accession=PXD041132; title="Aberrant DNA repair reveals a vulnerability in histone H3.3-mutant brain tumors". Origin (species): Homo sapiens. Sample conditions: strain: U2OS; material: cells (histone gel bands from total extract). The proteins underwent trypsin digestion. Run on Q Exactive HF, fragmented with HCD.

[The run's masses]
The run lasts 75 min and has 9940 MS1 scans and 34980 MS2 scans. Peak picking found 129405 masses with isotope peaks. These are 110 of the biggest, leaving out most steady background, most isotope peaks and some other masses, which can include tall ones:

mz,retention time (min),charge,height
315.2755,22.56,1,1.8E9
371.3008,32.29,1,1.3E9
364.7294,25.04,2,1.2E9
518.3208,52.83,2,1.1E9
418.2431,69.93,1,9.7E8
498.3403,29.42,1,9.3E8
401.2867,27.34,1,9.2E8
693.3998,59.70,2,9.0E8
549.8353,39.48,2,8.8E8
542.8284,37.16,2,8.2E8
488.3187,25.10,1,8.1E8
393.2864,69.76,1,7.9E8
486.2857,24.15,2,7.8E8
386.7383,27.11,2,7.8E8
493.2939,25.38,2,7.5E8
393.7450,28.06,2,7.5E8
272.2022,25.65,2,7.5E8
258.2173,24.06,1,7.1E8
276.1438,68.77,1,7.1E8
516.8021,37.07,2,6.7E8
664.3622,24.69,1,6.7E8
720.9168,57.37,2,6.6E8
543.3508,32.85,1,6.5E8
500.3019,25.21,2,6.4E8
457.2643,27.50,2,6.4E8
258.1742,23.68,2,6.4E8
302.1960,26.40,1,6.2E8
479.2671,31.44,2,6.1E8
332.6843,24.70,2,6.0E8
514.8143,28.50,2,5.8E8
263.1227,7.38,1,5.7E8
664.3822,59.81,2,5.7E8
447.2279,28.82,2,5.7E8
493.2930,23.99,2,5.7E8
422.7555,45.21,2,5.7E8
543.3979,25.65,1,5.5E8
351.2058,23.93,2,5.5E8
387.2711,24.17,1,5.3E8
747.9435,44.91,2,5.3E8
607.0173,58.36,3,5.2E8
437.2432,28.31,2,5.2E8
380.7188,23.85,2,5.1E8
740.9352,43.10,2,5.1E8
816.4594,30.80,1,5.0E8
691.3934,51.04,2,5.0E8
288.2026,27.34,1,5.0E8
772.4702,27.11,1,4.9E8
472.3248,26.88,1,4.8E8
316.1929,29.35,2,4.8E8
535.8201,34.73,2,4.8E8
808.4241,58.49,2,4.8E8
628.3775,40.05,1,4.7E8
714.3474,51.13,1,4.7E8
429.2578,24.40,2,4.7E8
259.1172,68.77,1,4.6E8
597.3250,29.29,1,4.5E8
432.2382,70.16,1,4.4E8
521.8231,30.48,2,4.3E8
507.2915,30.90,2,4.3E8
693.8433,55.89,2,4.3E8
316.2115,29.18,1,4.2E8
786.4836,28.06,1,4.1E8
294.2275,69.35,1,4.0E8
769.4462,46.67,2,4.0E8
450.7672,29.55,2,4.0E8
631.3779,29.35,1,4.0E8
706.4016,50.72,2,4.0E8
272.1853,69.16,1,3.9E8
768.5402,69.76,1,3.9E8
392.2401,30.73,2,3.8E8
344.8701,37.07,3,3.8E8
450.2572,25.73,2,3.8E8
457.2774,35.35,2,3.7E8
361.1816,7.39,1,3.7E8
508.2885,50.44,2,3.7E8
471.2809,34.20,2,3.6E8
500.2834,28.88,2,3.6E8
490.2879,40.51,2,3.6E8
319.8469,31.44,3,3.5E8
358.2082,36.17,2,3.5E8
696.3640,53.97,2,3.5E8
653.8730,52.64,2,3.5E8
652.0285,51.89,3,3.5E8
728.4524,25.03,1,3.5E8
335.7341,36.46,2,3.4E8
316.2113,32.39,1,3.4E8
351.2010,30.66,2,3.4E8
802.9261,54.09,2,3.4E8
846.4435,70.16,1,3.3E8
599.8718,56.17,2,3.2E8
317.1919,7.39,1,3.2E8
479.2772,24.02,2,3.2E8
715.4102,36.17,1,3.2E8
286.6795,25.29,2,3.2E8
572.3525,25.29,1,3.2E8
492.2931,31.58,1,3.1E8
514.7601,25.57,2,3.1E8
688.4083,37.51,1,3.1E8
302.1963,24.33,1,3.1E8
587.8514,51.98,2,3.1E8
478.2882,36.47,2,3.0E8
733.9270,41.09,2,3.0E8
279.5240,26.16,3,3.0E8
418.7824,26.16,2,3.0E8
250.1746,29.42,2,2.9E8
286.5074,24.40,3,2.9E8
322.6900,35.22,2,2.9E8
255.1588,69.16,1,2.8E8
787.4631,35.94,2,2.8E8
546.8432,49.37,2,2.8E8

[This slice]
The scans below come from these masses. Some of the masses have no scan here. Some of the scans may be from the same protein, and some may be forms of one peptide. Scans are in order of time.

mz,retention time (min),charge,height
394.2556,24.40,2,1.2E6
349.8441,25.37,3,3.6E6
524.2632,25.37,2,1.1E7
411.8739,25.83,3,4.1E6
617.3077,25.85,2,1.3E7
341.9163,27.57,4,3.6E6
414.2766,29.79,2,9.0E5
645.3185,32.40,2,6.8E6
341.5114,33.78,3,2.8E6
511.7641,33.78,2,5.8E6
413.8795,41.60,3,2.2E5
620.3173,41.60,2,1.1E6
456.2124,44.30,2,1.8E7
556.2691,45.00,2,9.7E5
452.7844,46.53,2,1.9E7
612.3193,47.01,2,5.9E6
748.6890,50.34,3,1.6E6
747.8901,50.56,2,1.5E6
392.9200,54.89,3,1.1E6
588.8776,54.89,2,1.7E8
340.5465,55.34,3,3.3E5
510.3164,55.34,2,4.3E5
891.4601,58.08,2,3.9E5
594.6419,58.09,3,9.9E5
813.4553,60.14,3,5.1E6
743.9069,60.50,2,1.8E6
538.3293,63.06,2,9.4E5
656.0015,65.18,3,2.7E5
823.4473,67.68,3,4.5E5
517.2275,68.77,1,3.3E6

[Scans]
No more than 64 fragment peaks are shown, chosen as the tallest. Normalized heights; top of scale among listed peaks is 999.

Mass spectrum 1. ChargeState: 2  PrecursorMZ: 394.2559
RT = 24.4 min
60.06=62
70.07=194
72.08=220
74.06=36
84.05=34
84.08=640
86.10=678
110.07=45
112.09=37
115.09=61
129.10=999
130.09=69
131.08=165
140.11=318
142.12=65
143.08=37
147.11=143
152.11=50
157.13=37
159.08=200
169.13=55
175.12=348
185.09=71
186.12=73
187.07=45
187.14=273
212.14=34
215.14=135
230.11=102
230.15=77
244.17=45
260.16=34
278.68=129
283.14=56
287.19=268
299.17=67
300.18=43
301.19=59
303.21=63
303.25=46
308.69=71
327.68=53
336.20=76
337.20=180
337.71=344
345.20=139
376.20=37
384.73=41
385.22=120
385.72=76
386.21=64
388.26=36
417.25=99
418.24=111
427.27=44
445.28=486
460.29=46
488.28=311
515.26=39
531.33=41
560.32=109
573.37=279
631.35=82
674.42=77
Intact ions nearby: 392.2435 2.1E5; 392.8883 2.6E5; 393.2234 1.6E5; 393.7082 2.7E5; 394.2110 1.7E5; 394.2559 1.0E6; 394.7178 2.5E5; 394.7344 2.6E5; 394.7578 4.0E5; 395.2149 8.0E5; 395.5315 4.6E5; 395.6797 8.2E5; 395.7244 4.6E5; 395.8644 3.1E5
Annotation: 147.11: y1 +K; 388.26: y3 +GK(+56.03); 445.28: y4 +G; 573.37: y5 +K; 287.19: y5(2+); 674.42: y6 +T; 337.71: y6(2+); 215.14: b2 +LT; 129.10: y1-H2O; 130.09: y1-NH3; 427.27: y4-H2O; 278.68: y5-NH3(2+); 187.14: a2; 299.17: internal GGK(+56.03); 74.06: T immonium; 84.08: K-NH3 immonium; 86.10: L/I immonium
Leading candidate: LTKGGK(+56.03)K (85%)
Source protein: Small ribosomal subunit protein eS1 (RPS3A, P61247)

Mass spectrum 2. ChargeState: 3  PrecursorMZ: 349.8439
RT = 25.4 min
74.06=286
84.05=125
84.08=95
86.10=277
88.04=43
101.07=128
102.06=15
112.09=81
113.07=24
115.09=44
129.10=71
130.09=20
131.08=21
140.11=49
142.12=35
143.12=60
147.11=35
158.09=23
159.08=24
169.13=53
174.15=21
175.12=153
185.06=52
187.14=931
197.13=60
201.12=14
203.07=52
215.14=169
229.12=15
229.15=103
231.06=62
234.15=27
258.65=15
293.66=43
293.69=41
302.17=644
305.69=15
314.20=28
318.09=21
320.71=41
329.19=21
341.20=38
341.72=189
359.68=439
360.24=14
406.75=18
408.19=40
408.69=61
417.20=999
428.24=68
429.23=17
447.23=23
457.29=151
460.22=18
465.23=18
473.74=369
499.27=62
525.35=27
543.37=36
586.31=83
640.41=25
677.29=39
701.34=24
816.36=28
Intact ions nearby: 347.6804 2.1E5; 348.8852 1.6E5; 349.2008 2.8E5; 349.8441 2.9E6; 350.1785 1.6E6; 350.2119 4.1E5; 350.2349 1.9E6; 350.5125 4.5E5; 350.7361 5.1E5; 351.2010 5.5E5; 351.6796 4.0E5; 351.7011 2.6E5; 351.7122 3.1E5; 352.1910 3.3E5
Annotation: 175.12: y1 +R; 258.65: y4(2+) +ANR; 302.17: y5(2+) +S; 359.68: y6(2+) +D; 417.20: y7(2+) +D; 473.74: y8(2+) +L; 215.14: b2 +TL; 158.09: y1-NH3; 314.20: y2-NH3; 428.24: y3-NH3; 499.27: y4-NH3; 586.31: y5-NH3; 293.66: y5-NH3(2+); 701.34: y6-NH3; 816.36: y7-NH3; 408.19: y7-H2O(2+); 408.69: y7-NH3(2+); 465.23: y8-NH3(2+); 197.13: b2-H2O; 74.06: a1; 187.14: a2; 131.08: internal SA-CO; 159.08: internal SA; 185.06: internal DS-H2O; 201.12: internal LD-CO; 203.07: internal DS; 229.12: internal LD; 231.06: internal DD; 318.09: internal DDS; 86.10: L/I immonium; 88.04: D immonium; 112.09: R-NH3 immonium
Leading candidate: TLDDSANRR (99%)
Source protein: Adenylosuccinate lyase (ADSL, P30566)

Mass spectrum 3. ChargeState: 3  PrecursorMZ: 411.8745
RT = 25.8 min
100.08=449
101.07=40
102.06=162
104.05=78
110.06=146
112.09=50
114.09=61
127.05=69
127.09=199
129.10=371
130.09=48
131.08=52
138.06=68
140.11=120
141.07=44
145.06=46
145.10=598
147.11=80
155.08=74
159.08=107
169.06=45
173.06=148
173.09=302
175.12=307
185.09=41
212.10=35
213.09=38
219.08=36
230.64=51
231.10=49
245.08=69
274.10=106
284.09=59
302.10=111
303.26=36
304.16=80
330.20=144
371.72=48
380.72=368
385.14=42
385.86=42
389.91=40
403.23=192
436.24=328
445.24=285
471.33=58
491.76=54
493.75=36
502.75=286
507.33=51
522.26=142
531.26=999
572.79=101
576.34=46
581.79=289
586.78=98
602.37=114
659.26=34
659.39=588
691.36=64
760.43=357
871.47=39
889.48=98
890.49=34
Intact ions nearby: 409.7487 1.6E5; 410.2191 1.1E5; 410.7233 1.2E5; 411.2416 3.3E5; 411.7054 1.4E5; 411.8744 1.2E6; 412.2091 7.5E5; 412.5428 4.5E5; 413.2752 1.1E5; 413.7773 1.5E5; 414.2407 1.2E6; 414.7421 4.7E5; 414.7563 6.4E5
Annotation: 175.12: y1 +R; 304.16: y2 +E; 403.23: y3 +V; 602.37: y5 +AK; 659.39: y6 +G; 330.20: y6(2+); 760.43: y7 +T; 380.72: y7(2+); 889.48: y8 +E; 445.24: y8(2+); 502.75: y9(2+) +D; 531.26: y10(2+) +G; 581.79: y11(2+) +T; 173.09: b2 +AT; 371.72: y7-H2O(2+); 871.47: y8-H2O; 436.24: y8-H2O(2+); 493.75: y9-H2O(2+); 522.26: y10-H2O(2+); 572.79: y11-H2O(2+); 155.08: b2-H2O; 212.10: b3-H2O; 145.10: a2; 131.08: internal TG-CO; 141.07: internal TG-H2O; 145.06: internal GD-CO; 159.08: internal TG; 173.06: internal GD; 213.09: internal ET-H2O; 231.10: internal ET; 245.08: internal DE; 274.10: internal TGD; 284.09: internal GDE-H2O; 302.10: internal GDE; 102.06: E immonium; 112.09: R-NH3 immonium
Leading candidate: ATGDETGAKVER (99%)
Source protein: Small ribosomal subunit protein eS1 (RPS3A, P61247)

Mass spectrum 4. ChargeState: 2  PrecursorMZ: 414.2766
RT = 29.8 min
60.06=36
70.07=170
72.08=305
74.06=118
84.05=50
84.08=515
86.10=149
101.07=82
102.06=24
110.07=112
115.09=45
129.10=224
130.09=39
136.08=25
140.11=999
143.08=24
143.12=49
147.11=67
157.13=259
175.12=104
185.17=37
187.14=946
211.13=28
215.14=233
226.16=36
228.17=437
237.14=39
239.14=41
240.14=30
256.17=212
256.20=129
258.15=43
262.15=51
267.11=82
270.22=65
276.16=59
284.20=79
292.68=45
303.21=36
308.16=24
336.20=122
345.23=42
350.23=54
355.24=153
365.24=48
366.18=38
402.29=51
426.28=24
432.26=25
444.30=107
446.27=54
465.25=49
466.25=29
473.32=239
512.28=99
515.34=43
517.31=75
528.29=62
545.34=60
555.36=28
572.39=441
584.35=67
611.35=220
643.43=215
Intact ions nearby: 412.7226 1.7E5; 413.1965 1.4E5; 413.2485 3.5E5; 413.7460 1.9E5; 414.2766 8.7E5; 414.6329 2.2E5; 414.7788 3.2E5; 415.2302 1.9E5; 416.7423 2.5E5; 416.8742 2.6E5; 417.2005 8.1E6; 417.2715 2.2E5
Annotation: 147.11: y1 +K; 303.21: y2 +R; 402.29: y3 +V; 473.32: y4 +A; 572.39: y5 +V; 643.43: y6 +A; 256.17: b2 +K(+56.03)A; 355.24: b3 +V; 129.10: y1-H2O; 130.09: y1-NH3; 555.36: y5-NH3; 239.14: b2-NH3; 157.13: a1; 228.17: a2; 426.28: internal VAVR; 72.08: V immonium; 84.08: K-NH3 immonium
Leading candidate: K(+56.03)AVAVRK (90%)
Source protein: Small ribosomal subunit protein uS15 (RPS13, P62277)

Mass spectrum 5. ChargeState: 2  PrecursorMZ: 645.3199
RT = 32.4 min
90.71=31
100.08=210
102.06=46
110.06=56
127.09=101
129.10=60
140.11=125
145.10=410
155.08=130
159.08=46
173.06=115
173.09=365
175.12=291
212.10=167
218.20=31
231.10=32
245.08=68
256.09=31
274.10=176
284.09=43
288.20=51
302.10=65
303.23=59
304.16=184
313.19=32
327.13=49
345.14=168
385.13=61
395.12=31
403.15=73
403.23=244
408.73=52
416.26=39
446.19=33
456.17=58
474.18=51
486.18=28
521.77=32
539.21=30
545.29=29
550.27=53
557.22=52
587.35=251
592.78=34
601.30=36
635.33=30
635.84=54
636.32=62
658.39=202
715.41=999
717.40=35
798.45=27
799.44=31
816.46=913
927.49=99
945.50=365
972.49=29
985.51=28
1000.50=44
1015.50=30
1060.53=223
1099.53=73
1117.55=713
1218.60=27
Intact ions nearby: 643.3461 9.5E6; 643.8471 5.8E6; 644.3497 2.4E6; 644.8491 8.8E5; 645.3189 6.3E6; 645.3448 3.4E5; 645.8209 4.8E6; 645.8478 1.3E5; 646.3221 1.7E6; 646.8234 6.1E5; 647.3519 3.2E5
Relative to scan 3, this peptide measures about 56.02 Da heavier. Recurring here: that scan's b2, y1, y2 and y3. Moved by the same mass, divided by the ion's charge: that scan's y5 to 658.39, y6 to 715.41, y7 to 816.46, y7(2+) to 408.73, y8 to 945.50.
Annotation: 175.12: y1 +R; 304.16: y2 +E; 403.23: y3 +V; 587.35: y4 +K(+56.03); 658.39: y5 +A; 715.41: y6 +G; 816.46: y7 +T; 408.73: y7(2+); 945.50: y8 +E; 1060.53: y9 +D; 1117.55: y10 +G; 1218.60: y11 +T; 173.09: b2 +AT; 345.14: b4 +GD; 474.18: b5 +E; 798.45: y7-H2O; 799.44: y7-NH3; 927.49: y8-H2O; 521.77: y9-H2O(2+); 550.27: y10-H2O(2+); 601.30: y11-NH3(2+); 155.08: b2-H2O; 212.10: b3-H2O; 327.13: b4-H2O; 456.17: b5-H2O; 557.22: b6-H2O; 145.10: a2; 446.19: a5; 159.08: internal TG; 173.06: internal GD; 231.10: internal ET; 245.08: internal DE; 256.09: internal TGD-H2O; 274.10: internal TGD; 284.09: internal GDE-H2O; 302.10: internal GDE; 313.19: internal GAK(+56.03); 403.15: internal TGDE; 102.06: E immonium
Leading candidate: ATGDETGAK(+56.03)VER (90%)
Source protein: Small ribosomal subunit protein eS1 (RPS3A, P61247)

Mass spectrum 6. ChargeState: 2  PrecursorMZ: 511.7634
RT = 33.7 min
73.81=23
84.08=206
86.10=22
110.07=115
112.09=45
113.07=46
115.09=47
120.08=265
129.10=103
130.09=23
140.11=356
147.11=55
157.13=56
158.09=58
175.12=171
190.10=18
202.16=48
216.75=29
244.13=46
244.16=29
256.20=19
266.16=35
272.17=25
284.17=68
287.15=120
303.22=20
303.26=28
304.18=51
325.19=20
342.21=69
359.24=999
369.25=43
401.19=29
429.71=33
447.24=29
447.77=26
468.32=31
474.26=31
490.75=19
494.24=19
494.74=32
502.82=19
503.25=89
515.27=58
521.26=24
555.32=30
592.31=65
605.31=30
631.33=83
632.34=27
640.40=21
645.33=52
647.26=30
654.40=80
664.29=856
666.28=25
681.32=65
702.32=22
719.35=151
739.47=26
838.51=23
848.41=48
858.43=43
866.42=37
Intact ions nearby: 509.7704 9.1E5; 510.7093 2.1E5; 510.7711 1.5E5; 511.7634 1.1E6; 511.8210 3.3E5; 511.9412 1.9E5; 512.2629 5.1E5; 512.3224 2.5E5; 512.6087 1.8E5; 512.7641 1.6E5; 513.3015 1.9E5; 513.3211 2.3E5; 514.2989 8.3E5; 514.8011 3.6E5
Annotation: 175.12: y1 +R; 359.24: y2 +K(+56.03); 474.26: y3 +D; 605.31: y4 +M; 719.35: y5 +N; 304.18: b2 +FR; 664.29: b5 +NMD; 848.41: b6 +K(+56.03); 158.09: y1-NH3; 342.21: y2-NH3; 702.32: y5-NH3; 858.43: y6-NH3; 429.71: y6-NH3(2+); 287.15: b2-NH3; 401.19: b3-NH3; 647.26: b5-NH3; 503.25: precursor-NH3(2+); 112.09: R-NH3 immonium; 120.08: F immonium
Leading candidate: FRNMDK(+56.03)R (90%)
Source protein: Actin-related protein 2/3 complex subunit 1A (ARPC1A, Q92747)

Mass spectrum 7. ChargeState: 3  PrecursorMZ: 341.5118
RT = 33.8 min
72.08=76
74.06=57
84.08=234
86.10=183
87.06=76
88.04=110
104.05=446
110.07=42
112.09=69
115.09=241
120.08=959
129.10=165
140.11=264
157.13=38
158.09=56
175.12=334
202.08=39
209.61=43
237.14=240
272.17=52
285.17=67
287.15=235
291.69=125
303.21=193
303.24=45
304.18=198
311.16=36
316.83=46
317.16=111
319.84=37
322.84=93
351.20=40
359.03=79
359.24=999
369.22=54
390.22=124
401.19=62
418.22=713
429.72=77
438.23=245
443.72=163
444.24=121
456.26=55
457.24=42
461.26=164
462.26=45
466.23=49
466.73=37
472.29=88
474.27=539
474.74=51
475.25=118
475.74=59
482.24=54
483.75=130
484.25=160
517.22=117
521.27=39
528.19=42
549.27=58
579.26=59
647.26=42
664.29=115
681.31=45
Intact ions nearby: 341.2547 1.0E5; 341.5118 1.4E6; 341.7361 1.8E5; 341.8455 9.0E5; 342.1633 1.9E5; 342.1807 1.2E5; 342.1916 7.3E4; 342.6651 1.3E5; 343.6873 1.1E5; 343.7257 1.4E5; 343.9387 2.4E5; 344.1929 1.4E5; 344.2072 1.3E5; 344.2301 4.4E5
The same neutral mass as scan 6, at another charge and at about the same time. Recurring here: scan 6's b2, b5, y1, y2 and y3.
Annotation: 175.12: y1 +R; 359.24: y2 +K(+56.03); 474.27: y3 +D; 438.23: y6(2+) +RNM; 304.18: b2 +FR; 418.22: b3 +N; 209.61: b3(2+); 549.27: b4 +M; 664.29: b5 +D; 158.09: y1-NH3; 456.26: y3-H2O; 457.24: y3-NH3; 429.72: y6-NH3(2+); 287.15: b2-NH3; 401.19: b3-NH3; 647.26: b5-NH3; 390.22: a3; 521.27: a4; 517.22: internal RNMD; 87.06: N immonium; 88.04: D immonium; 104.05: M immonium; 112.09: R-NH3 immonium; 120.08: F immonium
Leading candidate: FRNMDK(+56.03)R (90%)
Source protein: Actin-related protein 2/3 complex subunit 1A (ARPC1A, Q92747)

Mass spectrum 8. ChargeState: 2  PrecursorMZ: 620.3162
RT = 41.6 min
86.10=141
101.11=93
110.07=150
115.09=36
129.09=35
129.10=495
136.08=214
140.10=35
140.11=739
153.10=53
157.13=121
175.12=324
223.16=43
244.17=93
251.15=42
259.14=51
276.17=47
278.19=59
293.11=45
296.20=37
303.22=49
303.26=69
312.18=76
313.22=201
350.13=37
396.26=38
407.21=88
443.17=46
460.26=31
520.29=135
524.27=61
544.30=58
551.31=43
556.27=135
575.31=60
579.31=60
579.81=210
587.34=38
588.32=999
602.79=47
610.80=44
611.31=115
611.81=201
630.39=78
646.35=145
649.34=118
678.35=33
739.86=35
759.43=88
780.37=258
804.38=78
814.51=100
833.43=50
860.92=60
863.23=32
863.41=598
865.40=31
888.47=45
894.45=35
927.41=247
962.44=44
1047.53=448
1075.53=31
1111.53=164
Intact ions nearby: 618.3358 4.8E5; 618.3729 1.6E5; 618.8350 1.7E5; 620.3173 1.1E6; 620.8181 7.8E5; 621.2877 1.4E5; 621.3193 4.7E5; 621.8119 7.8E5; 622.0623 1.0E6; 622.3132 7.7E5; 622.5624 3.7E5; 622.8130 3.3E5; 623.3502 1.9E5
Annotation: 175.12: y1 +R; 276.17: y2 +T; 407.21: y3 +M; 520.29: y4 +I; 649.34: y5 +E; 780.37: y6 +M; 927.41: y7 +M(+15.99); 1111.53: y8 +K(+56.03); 556.27: y8(2+); 313.22: b2 +KK(+56.03); 460.26: b3 +M(+15.99); 833.43: b6 +MEI; 259.14: y2-NH3; 863.41: y7-CH4SO; 1047.53: y8-CH4SO; 524.27: y8-CH4SO(2+); 296.20: b2-NH3; 396.26: b3-CH4SO; 101.11: a1; 588.32: precursor-CH4SO(2+); 611.81: precursor-NH3(2+); 86.10: L/I immonium
Leading candidate: KK(+56.03)M(+15.99)MEIMTR (90%)
Source protein: Small ribosomal subunit protein eS1 (RPS3A, P61247)

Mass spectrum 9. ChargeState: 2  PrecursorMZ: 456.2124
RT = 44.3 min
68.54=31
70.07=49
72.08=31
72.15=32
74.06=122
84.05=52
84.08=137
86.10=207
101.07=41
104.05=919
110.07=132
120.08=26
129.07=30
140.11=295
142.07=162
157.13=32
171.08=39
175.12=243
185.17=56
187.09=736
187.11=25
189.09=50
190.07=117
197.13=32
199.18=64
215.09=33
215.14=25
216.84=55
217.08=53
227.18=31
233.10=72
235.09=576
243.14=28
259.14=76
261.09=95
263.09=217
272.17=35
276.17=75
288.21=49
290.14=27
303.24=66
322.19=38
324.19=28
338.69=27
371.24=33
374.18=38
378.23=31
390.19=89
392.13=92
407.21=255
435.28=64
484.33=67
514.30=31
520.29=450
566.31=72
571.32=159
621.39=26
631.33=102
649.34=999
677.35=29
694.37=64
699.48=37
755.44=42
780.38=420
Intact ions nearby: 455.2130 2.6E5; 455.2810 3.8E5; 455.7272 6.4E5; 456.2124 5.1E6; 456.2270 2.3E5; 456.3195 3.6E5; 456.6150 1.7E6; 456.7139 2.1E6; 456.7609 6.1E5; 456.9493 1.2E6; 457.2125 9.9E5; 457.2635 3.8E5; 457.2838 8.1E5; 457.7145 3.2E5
Against scan 8, this peptide measures about 328.21 Da lighter. The peaks in common include that scan's y1, y2, y3, y4, y5 and y6.
Annotation: 175.12: y1 +R; 276.17: y2 +T; 407.21: y3 +M; 520.29: y4 +I; 649.34: y5 +E; 780.38: y6 +M; 263.09: b2 +MM; 392.13: b3 +E; 259.14: y2-NH3; 390.19: y3-NH3; 631.33: y5-H2O; 235.09: a2; 215.09: internal MT-H2O; 215.14: internal EI-CO; 233.10: internal MT; 243.14: internal EI; 261.09: internal ME; 374.18: internal MEI; 74.06: T immonium; 84.05: E-H2O immonium; 86.10: L/I immonium; 104.05: M immonium
Leading candidate: MMEIMTR (99%)
Source protein: Small ribosomal subunit protein eS1 (RPS3A, P61247)

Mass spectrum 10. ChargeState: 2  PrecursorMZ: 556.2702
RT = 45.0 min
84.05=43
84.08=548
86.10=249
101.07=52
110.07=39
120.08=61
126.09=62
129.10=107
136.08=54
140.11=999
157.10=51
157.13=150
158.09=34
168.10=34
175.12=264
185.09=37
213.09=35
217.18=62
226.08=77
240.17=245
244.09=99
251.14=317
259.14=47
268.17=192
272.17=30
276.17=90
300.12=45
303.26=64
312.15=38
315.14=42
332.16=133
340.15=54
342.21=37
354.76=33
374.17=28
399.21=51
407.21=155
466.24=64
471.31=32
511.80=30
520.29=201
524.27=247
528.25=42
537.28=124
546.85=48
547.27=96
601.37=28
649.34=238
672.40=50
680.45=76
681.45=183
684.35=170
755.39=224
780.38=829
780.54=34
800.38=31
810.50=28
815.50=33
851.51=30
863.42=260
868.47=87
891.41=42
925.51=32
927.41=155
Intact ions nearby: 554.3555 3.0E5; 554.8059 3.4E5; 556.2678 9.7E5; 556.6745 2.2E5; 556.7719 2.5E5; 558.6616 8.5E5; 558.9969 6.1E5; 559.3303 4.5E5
Relative to scan 8, this peptide measures about 128.09 Da lighter. Recurring here: that scan's y1, y2, y3, y4, y5, y6 and y7. Shifted by that mass: that scan's b3 to 332.16 (b2 here).
Annotation: 175.12: y1 +R; 276.17: y2 +T; 407.21: y3 +M; 520.29: y4 +I; 649.34: y5 +E; 780.38: y6 +M; 927.41: y7 +M(+15.99); 332.16: b2 +K(+56.03)M(+15.99); 158.09: y1-NH3; 259.14: y2-NH3; 863.42: y7-CH4SO; 268.17: b2-CH4SO; 315.14: b2-NH3; 399.21: b3-CH4SO; 528.25: b4-CH4SO; 157.13: a1; 524.27: precursor-CH4SO(2+); 84.05: E-H2O immonium; 86.10: L/I immonium
Leading candidate: K(+56.03)M(+15.99)MEIMTR (80%) or (+56.03)-KM(+15.99)MEIMTR (10%)
Source protein: Small ribosomal subunit protein eS1 (RPS3A, P61247)

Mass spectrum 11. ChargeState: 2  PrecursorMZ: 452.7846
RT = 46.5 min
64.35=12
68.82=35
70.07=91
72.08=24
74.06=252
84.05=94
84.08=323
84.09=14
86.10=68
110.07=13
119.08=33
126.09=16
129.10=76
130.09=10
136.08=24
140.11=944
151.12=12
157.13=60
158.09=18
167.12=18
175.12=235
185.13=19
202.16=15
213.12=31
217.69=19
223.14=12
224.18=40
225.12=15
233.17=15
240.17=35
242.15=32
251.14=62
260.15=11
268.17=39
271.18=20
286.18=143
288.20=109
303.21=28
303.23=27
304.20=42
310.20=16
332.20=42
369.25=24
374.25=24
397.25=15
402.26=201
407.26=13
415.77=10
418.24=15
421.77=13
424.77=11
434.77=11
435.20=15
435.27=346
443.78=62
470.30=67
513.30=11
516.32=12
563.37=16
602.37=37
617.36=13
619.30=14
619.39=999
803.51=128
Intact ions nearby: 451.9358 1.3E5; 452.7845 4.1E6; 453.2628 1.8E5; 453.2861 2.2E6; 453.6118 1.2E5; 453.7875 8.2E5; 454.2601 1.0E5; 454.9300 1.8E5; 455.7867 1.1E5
Annotation: 175.12: y1 +R; 435.27: y3 +LF; 619.39: y4 +K(+56.03); 310.20: y4(2+); 803.51: y6 +AI; 402.26: y6(2+); 286.18: b3 +TAI; 470.30: b4 +K(+56.03); 158.09: y1-NH3; 418.24: y3-NH3; 602.37: y4-NH3; 268.17: b3-H2O; 74.06: a1; 443.78: precursor-H2O(2+); 157.13: internal AI-CO; 185.13: internal AI; 369.25: internal AIK(+56.03); 86.10: L/I immonium
Leading candidate: TAIK(+56.03)LFR (70%) or TAIK(+56.03)FLR (15%)
Source protein: UDP-N-acetylglucosamine transferase subunit ALG13 (ALG13, Q9NP73), if the peptide is right

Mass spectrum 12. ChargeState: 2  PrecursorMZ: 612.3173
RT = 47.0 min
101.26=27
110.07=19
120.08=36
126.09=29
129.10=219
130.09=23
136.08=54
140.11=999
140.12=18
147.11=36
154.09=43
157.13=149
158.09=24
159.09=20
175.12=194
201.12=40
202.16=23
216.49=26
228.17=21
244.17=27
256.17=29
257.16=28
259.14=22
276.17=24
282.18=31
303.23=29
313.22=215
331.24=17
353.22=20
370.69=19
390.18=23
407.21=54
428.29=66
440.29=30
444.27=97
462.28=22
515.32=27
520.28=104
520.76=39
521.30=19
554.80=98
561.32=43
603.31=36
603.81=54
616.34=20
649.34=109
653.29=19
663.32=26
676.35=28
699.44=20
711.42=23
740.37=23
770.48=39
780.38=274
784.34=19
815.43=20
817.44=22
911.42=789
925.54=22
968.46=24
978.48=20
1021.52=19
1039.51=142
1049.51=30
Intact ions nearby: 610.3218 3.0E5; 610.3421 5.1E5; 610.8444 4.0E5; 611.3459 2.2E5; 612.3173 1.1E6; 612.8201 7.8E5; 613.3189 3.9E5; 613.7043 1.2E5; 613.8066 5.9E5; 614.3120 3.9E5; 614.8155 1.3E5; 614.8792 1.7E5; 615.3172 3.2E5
Compared with scan 8, the neutral mass is about 16.00 Da lighter. Recurring here: scan 8's b2, y1, y2, y3, y5 and y6. Moved by the same mass: scan 8's b3 to 444.27, b6 to 817.44, y7 to 911.42.
Annotation: 175.12: y1 +R; 276.17: y2 +T; 407.21: y3 +M; 649.34: y5 +EI; 780.38: y6 +M; 911.42: y7 +M; 1039.51: y8 +K; 313.22: b2 +K(+56.03)K; 444.27: b3 +M; 817.44: b6 +MEI; 158.09: y1-NH3; 259.14: y2-NH3; 390.18: y3-NH3; 157.13: a1; 603.31: precursor-H2O(2+); 603.81: precursor-NH3(2+)
Leading candidate: K(+56.03)KMMEIMTR (75%) or KK(+56.03)MMEIMTR (15%)
Source protein: Small ribosomal subunit protein eS1 (RPS3A, P61247)

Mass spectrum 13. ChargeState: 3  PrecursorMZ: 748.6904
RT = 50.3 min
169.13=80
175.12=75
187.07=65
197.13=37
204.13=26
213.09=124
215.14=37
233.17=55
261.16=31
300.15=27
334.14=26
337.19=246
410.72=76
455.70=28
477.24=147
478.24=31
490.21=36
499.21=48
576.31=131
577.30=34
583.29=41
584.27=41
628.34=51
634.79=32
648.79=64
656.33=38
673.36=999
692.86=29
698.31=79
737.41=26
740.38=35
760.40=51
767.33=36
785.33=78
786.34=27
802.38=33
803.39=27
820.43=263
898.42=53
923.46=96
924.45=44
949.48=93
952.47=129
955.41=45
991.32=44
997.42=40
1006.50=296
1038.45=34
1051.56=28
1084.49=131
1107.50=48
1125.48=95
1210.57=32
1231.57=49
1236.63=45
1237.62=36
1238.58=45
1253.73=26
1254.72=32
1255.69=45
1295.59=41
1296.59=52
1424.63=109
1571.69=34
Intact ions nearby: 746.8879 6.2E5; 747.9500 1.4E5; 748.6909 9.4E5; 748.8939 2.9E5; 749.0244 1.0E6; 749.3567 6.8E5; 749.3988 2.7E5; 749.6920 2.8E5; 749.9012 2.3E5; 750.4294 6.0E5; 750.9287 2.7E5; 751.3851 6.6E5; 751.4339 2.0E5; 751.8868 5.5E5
Annotation: 175.12: y1 +R; 477.24: y4 +TNS; 576.31: y5 +V; 673.36: y6 +P; 337.19: y6(2+); 820.43: y7 +F; 410.72: y7(2+); 949.48: y8 +E; 1006.50: y9 +G; 952.47: y17(2+); 1038.45: b10; 1125.48: b11 +S; 1238.58: b12 +L; 1295.59: b13 +G; 1424.63: b14 +E; 1571.69: b15 +F; 656.33: y6-NH3; 1210.57: a12; 169.13: internal PV-CO; 187.07: internal GE; 197.13: internal PV; 213.09: internal PD; 300.15: internal LGE; 334.14: internal GEF; 583.29: internal PRVDD; 698.31: internal PRVDDD
Leading candidate: GAPDPRVDDDSLGEFPVTNSR (99%)
Source protein: Zinc finger protein ubi-d4 (DPF2, Q92785)

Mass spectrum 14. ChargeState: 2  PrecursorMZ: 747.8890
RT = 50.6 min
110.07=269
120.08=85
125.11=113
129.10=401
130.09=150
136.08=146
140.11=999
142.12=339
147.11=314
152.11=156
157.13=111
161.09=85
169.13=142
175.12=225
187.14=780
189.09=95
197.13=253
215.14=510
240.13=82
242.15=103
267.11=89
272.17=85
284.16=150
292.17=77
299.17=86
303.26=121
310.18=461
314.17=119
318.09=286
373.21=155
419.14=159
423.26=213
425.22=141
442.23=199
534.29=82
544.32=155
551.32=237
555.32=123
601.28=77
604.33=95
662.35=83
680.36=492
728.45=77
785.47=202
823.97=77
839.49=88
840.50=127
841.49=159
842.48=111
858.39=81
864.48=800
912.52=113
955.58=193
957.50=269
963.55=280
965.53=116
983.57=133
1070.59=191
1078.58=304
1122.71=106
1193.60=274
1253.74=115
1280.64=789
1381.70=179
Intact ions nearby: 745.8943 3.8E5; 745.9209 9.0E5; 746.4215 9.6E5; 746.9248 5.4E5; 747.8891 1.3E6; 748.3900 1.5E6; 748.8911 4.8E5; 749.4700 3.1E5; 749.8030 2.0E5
Annotation: 147.11: y1 +K; 310.18: y2 +Y; 423.26: y3 +I; 551.32: y4 +Q; 680.36: y5 +E; 864.48: y6 +K(+56.03); 963.55: y7 +V; 1078.58: y8 +D; 1193.60: y9 +D; 1280.64: y10 +S; 215.14: b2 +LT; 129.10: y1-H2O; 130.09: y1-NH3; 292.17: y2-H2O; 534.29: y4-NH3; 662.35: y5-H2O; 197.13: b2-H2O; 284.16: b3-H2O; 187.14: a2; 161.09: internal TS-CO; 189.09: internal TS; 242.15: internal QI; 314.17: internal K(+56.03)E; 318.09: internal SDD; 419.14: internal TSDD; 442.23: internal K(+56.03)EQ; 555.32: internal K(+56.03)EQI; 136.08: Y immonium
Leading candidate: LTSDDVK(+56.03)EQIYK (90%)
Source protein: Small ribosomal subunit protein uS15 (RPS13, P62277)

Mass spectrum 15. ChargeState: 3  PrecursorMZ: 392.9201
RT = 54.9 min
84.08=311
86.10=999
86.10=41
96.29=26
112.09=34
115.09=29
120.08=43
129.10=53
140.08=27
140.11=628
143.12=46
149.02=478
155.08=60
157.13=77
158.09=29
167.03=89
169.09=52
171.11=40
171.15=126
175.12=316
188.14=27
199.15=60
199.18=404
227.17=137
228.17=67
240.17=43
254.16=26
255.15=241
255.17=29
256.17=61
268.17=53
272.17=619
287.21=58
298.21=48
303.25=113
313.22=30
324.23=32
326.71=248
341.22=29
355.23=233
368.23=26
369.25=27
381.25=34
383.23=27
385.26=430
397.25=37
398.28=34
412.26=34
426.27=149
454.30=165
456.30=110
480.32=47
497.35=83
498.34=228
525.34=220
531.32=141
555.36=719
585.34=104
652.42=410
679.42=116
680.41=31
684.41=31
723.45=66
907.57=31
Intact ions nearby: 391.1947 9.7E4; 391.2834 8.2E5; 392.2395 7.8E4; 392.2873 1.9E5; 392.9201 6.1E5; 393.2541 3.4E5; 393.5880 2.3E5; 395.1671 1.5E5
Annotation: 175.12: y1 +R; 272.17: y2 +P; 385.26: y3 +I; 498.34: y4 +I; 555.36: y5 +G; 652.42: y6 +P; 326.71: y6(2+); 723.45: y7 +A; 907.57: y8 +K(+56.03); 454.30: b4; 525.34: b5 +A; 679.42: b7 +PG; 158.09: y1-NH3; 254.16: y2-H2O; 255.15: y2-NH3; 368.23: y3-NH3; 129.10: a2; 497.35: a5; 143.12: internal GL-CO; 155.08: internal PG; 171.11: internal GL; 199.18: internal II-CO; 227.17: internal II; 228.17: internal K(+56.03)A-CO; 256.17: internal K(+56.03)A; 268.17: internal PGI; 298.21: internal LK(+56.03); 324.23: internal IIP; 355.23: internal GLK(+56.03); 369.25: internal LK(+56.03)A; 381.25: internal PGII; 426.27: internal GLK(+56.03)A; 86.10: L/I immonium; 112.09: R-NH3 immonium
Leading candidate: VGLK(+56.03)APGIIPR (85%)
Source protein: ATP synthase F(1) complex subunit alpha, mitochondrial (ATP5F1A, P25705)

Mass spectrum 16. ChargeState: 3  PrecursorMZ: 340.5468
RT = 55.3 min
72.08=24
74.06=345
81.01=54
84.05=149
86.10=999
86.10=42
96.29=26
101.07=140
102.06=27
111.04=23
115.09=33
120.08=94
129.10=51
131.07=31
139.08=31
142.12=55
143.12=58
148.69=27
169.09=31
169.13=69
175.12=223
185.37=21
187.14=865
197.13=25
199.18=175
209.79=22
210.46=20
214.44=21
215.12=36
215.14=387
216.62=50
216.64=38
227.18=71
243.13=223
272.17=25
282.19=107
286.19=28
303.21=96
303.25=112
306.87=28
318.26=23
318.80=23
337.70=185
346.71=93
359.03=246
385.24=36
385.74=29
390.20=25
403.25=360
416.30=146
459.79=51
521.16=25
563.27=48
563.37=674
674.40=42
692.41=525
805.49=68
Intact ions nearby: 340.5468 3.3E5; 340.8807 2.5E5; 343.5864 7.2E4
Annotation: 175.12: y1 +R; 303.21: y2 +K; 416.30: y3 +L; 563.37: y4 +F; 282.19: y4(2+); 692.41: y5 +E; 346.71: y5(2+); 805.49: y6 +L; 403.25: y6(2+); 459.79: y7(2+) +L; 306.87: y7(3+); 215.14: b2 +TL; 286.19: y2-NH3; 674.40: y5-H2O; 337.70: y5-H2O(2+); 197.13: b2-H2O; 74.06: a1; 187.14: a2; 199.18: internal LL-CO; 227.18: internal LL; 243.13: internal LE; 390.20: internal LEF; 84.05: E-H2O immonium; 86.10: L/I immonium; 102.06: E immonium; 120.08: F immonium
Leading candidate: TLLEFLKR (99%)
Source protein: Translation initiation factor eIF2B subunit alpha (EIF2B1, Q14232)

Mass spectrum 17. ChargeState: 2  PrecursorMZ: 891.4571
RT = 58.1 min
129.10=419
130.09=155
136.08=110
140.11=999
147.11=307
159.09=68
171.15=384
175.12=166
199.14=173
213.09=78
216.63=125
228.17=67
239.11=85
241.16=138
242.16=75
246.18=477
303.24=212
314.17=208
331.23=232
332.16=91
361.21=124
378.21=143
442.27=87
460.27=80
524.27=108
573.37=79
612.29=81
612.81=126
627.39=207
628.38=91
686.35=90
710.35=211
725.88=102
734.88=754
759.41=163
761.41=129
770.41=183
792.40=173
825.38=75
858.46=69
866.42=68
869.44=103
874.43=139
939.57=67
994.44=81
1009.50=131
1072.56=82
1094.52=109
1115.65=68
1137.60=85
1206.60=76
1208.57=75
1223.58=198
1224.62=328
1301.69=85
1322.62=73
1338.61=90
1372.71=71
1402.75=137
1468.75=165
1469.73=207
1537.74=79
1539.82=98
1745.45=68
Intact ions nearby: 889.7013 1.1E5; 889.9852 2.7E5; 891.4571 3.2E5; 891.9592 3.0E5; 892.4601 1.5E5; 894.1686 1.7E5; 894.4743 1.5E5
Annotation: 147.11: y1 +K; 246.18: y2 +V; 361.21: y3 +D; 524.27: y4 +Y; 710.35: y5 +W; 825.38: y6 +D; 1009.50: y7 +K(+56.03); 1137.60: y8 +K; 1224.62: y9 +S; 612.81: y9(2+); 686.35: y10(2+) +F; 1468.75: y11 +P; 734.88: y11(2+); 792.40: y12(2+) +D; 199.14: b2 +VV; 314.17: b3 +D; 1072.56: b9; 129.10: y1-H2O; 130.09: y1-NH3; 228.17: y2-H2O; 1206.60: y9-H2O; 725.88: y11-H2O(2+); 378.21: b7-H2O(2+); 171.15: a2; 213.09: internal DP; 332.16: internal PFS; 759.41: internal PFSKK(+56.03)D; 136.08: Y immonium; 159.09: W immonium
Leading candidate: VVDPFSKK(+56.03)DWYDVK (85%)
Source protein: Small ribosomal subunit protein eS1 (RPS3A, P61247)

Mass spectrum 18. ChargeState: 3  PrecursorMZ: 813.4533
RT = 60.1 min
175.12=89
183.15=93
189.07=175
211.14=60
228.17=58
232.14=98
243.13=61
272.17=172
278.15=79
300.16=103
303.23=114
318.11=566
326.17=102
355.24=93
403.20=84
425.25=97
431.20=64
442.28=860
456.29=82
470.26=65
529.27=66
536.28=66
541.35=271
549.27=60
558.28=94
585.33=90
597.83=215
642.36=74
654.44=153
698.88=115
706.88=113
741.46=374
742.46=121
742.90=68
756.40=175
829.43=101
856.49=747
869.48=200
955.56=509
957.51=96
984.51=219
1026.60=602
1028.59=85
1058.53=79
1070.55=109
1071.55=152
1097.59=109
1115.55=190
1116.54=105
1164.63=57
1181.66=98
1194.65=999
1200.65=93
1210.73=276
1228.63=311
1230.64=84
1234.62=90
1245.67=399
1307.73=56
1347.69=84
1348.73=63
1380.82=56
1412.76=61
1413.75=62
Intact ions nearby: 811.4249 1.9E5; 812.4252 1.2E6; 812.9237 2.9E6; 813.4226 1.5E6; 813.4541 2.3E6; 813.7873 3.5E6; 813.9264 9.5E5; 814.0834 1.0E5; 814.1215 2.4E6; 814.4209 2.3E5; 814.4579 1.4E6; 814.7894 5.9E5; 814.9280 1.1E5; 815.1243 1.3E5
Annotation: 175.12: y1 +R; 232.14: y2 +G; 442.28: y4 +PI; 541.35: y5 +V; 654.44: y6 +L; 741.46: y7 +S; 856.49: y8 +D; 955.56: y9 +V; 1026.60: y10 +A; 1210.73: y11 +K(+56.03); 1380.82: y13 +GI; 456.29: b4; 585.33: b5 +E; 829.43: b7 +PM(+15.99); 1058.53: b9 +QT; 1115.55: b10 +G; 558.28: b10(2+); 1228.63: b11 +I; 1412.76: b12 +K(+56.03); 706.88: b12(2+); 425.25: y4-NH3; 549.27: b10-H2O(2+); 1200.65: a11; 183.15: internal PI-CO; 211.14: internal PI; 355.24: internal GIK(+56.03); 470.26: internal K(+56.03)AVD
Leading candidate: ISVREPM(+15.99)QTGIK(+56.03)AVDSLVPIGR (90%)
Source protein: ATP synthase F(1) complex subunit alpha, mitochondrial (ATP5F1A, P25705)

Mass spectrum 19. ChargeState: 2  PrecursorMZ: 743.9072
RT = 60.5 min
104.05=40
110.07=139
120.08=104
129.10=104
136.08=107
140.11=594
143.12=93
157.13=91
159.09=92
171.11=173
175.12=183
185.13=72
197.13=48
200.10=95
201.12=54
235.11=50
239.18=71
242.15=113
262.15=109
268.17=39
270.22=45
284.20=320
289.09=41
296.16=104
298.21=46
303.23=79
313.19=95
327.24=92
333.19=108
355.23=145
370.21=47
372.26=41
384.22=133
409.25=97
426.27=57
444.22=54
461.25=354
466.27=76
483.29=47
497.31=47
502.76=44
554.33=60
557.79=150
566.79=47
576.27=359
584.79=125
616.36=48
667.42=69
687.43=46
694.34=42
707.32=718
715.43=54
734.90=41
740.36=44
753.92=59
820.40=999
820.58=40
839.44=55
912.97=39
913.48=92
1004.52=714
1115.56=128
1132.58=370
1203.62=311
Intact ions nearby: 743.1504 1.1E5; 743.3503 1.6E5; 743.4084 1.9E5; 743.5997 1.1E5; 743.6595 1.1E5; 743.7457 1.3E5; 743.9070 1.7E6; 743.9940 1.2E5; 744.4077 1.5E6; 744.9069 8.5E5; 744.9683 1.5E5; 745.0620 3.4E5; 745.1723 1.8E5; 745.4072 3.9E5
Annotation: 175.12: y1 +R; 262.15: y2 +S; 333.19: y3 +A; 461.25: y4 +Q; 576.27: y5 +D; 707.32: y6 +M; 820.40: y7 +L; 1004.52: y8 +K(+56.03); 502.76: y8(2+); 1132.58: y9 +Q; 566.79: y9(2+); 1203.62: y10 +A; 171.11: b2 +LG; 284.20: b3 +L; 355.23: b4 +A; 483.29: b5 +Q; 667.42: b6 +K(+56.03); 444.22: y4-NH3; 1115.56: y9-NH3; 557.79: y9-H2O(2+); 466.27: b5-NH3; 143.12: a2; 327.24: a4; 734.90: precursor-H2O(2+); 157.13: internal LA-CO; 185.13: internal LA; 200.10: internal AQ; 242.15: internal GLA; 270.22: internal K(+56.03)L-CO; 298.21: internal K(+56.03)L; 313.19: internal QK(+56.03); 370.21: internal GLAQ; 384.22: internal AQK(+56.03); 426.27: internal QK(+56.03)L; 497.31: internal LAQK(+56.03); 104.05: M immonium
Leading candidate: LGLAQK(+56.03)LMDQASR (90%)
Source protein: N-alpha-acetyltransferase 10 (NAA10, P41227) (or a close relative)

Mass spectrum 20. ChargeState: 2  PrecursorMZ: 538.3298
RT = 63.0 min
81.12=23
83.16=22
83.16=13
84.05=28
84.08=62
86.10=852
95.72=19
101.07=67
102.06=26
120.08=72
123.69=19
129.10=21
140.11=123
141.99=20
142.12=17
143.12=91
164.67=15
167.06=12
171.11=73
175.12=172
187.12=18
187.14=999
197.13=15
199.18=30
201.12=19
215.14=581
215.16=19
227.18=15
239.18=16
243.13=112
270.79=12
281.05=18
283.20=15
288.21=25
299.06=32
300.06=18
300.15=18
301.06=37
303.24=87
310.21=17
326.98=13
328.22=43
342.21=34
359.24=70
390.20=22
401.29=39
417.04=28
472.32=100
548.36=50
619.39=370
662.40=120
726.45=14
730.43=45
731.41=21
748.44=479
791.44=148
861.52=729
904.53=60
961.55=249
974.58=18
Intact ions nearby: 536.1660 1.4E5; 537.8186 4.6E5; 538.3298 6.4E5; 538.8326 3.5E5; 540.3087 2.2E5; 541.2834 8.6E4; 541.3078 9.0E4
Against scan 16, this peptide measures about 56.03 Da heavier. Recurring here: that scan's b2 and y1. Shifted by that mass: scan 16's y2 to 359.24, y3 to 472.32, y4 to 619.39, y5 to 748.44, y6 to 861.52.
Annotation: 175.12: y1 +R; 359.24: y2 +K(+56.03); 472.32: y3 +L; 619.39: y4 +F; 748.44: y5 +E; 861.52: y6 +L; 215.14: b2 +TL; 328.22: b3 +L; 342.21: y2-NH3; 730.43: y5-H2O; 731.41: y5-NH3; 197.13: b2-H2O; 187.14: a2; 199.18: internal LL-CO; 227.18: internal LL; 243.13: internal LE; 390.20: internal LEF; 84.05: E-H2O immonium; 86.10: L/I immonium; 102.06: E immonium; 120.08: F immonium
Leading candidate: TLLEFLK(+56.03)R (90%)
Source protein: Translation initiation factor eIF2B subunit alpha (EIF2B1, Q14232)

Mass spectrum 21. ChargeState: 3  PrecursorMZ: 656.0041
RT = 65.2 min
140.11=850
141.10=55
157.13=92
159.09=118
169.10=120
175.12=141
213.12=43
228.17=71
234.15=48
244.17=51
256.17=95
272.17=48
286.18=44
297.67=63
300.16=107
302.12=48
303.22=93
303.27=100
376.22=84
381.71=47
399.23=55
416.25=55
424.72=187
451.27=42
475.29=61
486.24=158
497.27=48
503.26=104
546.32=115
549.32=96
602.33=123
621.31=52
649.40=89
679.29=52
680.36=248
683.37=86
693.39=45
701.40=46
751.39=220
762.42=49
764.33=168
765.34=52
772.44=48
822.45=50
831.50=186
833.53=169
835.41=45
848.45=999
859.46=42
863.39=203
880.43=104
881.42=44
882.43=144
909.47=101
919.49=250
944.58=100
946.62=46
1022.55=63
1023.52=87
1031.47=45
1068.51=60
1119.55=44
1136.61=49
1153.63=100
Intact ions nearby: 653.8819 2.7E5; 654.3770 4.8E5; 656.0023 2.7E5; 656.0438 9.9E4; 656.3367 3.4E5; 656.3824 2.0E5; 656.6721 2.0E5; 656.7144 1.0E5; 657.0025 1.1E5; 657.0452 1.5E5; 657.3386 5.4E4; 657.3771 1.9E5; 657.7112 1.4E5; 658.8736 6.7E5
Annotation: 175.12: y1 +R; 549.32: y4 +FNI; 680.36: y5 +M; 751.39: y6 +A; 848.45: y7 +P; 424.72: y7(2+); 919.49: y8 +A; 300.16: b2 +K(+56.03)D; 486.24: b3 +W; 764.33: b5 +YD; 863.39: b6 +V; 882.43: y14-H2O(2+); 157.13: a1; 141.10: internal AP-CO; 169.10: internal AP; 228.17: internal K(+56.03)A-CO; 256.17: internal K(+56.03)A; 302.12: internal DW; 399.23: internal DVK(+56.03); 159.09: W immonium
Leading candidate: K(+56.03)DWYDVK(+56.03)APAMFNIR (80%) or (+56.03)-KDWYDVK(+56.03)APAMFNIR (5%)
Source protein: Small ribosomal subunit protein eS1 (RPS3A, P61247)

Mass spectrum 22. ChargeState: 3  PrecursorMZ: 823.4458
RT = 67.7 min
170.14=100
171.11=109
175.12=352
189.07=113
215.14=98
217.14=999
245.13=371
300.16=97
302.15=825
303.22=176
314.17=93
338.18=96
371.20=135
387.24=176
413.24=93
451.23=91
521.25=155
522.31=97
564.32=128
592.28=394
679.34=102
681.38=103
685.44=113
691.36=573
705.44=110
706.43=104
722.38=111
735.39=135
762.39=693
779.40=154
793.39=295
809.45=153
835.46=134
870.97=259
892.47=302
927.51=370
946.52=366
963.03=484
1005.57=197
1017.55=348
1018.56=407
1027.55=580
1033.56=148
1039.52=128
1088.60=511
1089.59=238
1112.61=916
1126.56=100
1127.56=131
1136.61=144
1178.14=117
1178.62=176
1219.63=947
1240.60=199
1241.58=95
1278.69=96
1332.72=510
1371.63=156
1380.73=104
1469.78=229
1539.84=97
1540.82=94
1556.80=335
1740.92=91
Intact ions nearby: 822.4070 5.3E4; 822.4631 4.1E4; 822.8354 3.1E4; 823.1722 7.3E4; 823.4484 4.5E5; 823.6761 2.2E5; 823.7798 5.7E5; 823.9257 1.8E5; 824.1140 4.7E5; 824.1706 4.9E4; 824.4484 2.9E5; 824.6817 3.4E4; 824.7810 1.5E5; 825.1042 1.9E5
Annotation: 175.12: y1 +R; 521.25: y4 +NTM; 592.28: y5 +A; 691.36: y6 +V; 762.39: y7 +A; 946.52: y8 +K(+56.03); 1017.55: y9 +A; 1088.60: y10 +A; 1219.63: y11 +M; 1332.72: y12 +I; 1469.78: y13 +H; 735.39: y13(2+); 1556.80: y14 +S; 1740.92: y15 +K(+56.03); 870.97: y15(2+); 927.51: y16(2+) +L; 963.03: y17(2+) +A; 1027.55: y18(2+) +E; 1112.61: y20(2+) +GL; 1178.14: y21(2+) +M; 245.13: b2 +LM; 302.15: b3 +G; 1136.61: b10; 1380.73: b12 +IM; 1018.56: y18-H2O(2+); 217.14: a2; 171.11: internal GL; 189.07: internal MG; 300.16: internal GLE; 314.17: internal LEA; 338.18: internal SHI; 371.20: internal GLEA; 522.31: internal LK(+56.03)SH
Leading candidate: LMGLEALK(+56.03)SHIMAAK(+56.03)AVANTMR (90%)
Source protein: T-complex protein 1 subunit epsilon (CCT5, P48643)

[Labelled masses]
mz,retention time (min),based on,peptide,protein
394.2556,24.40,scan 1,LTKGGK(+56.03)K,RPS3A
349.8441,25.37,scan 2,TLDDSANRR,ADSL
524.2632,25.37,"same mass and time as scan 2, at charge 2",TLDDSANRR,ADSL
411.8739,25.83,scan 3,ATGDETGAKVER,RPS3A
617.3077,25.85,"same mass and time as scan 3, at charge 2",ATGDETGAKVER,RPS3A
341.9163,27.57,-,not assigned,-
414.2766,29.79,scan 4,K(+56.03)AVAVRK,RPS13
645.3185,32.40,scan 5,ATGDETGAK(+56.03)VER,RPS3A
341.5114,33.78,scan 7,FRNMDK(+56.03)R,ARPC1A
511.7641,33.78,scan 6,FRNMDK(+56.03)R,ARPC1A
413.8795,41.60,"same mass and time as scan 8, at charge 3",KK(+56.03)M(+15.99)MEIMTR,RPS3A
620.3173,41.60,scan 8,KK(+56.03)M(+15.99)MEIMTR,RPS3A
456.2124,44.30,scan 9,MMEIMTR,RPS3A
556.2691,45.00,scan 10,K(+56.03)M(+15.99)MEIMTR (site uncertain),RPS3A
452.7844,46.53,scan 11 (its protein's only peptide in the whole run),TAIK(+56.03)LFR (uncertain),"ALG13, if the peptide is right (rests on one peptide)"
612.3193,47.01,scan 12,K(+56.03)KMMEIMTR (site uncertain),RPS3A
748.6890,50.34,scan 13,GAPDPRVDDDSLGEFPVTNSR,DPF2
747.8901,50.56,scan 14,LTSDDVK(+56.03)EQIYK,RPS13
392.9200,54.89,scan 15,VGLK(+56.03)APGIIPR,ATP5F1A
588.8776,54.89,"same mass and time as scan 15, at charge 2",VGLK(+56.03)APGIIPR,ATP5F1A
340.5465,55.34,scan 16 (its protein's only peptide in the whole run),TLLEFLKR,EIF2B1 (rests on one peptide)
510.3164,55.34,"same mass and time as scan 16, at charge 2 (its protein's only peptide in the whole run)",TLLEFLKR,EIF2B1 (rests on one peptide)
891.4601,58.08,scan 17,VVDPFSKK(+56.03)DWYDVK,RPS3A
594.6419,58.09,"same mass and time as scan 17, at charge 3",VVDPFSKK(+56.03)DWYDVK,RPS3A
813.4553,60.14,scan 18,ISVREPM(+15.99)QTGIK(+56.03)AVDSLVPIGR,ATP5F1A
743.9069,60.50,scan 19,LGLAQK(+56.03)LMDQASR,NAA10 (or a close relative)
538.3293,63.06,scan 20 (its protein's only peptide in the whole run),TLLEFLK(+56.03)R,EIF2B1 (rests on one peptide)
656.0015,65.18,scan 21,K(+56.03)DWYDVK(+56.03)APAMFNIR (site uncertain),RPS3A
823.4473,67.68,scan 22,LMGLEALK(+56.03)SHIMAAK(+56.03)AVANTMR,CCT5
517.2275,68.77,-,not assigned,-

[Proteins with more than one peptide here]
- Scans 1, 3, 5, 8, 9, 10, 12, 17 and 21: 7 peptides of Small ribosomal subunit protein eS1 (RPS3A, P61247). These scans cover residues 9-15, 21-42, 166-174 and 241-252 of its 264 residues.
- Scans 4 and 14: 2 peptides of Small ribosomal subunit protein uS15 (RPS13, P62277). These scans cover residues 28-39 and 94-100 of its 151 residues.
- Scans 15 and 18: 2 peptides of ATP synthase F(1) complex subunit alpha, mitochondrial (ATP5F1A, P25705). These scans cover residues 172-204 of its 553 residues.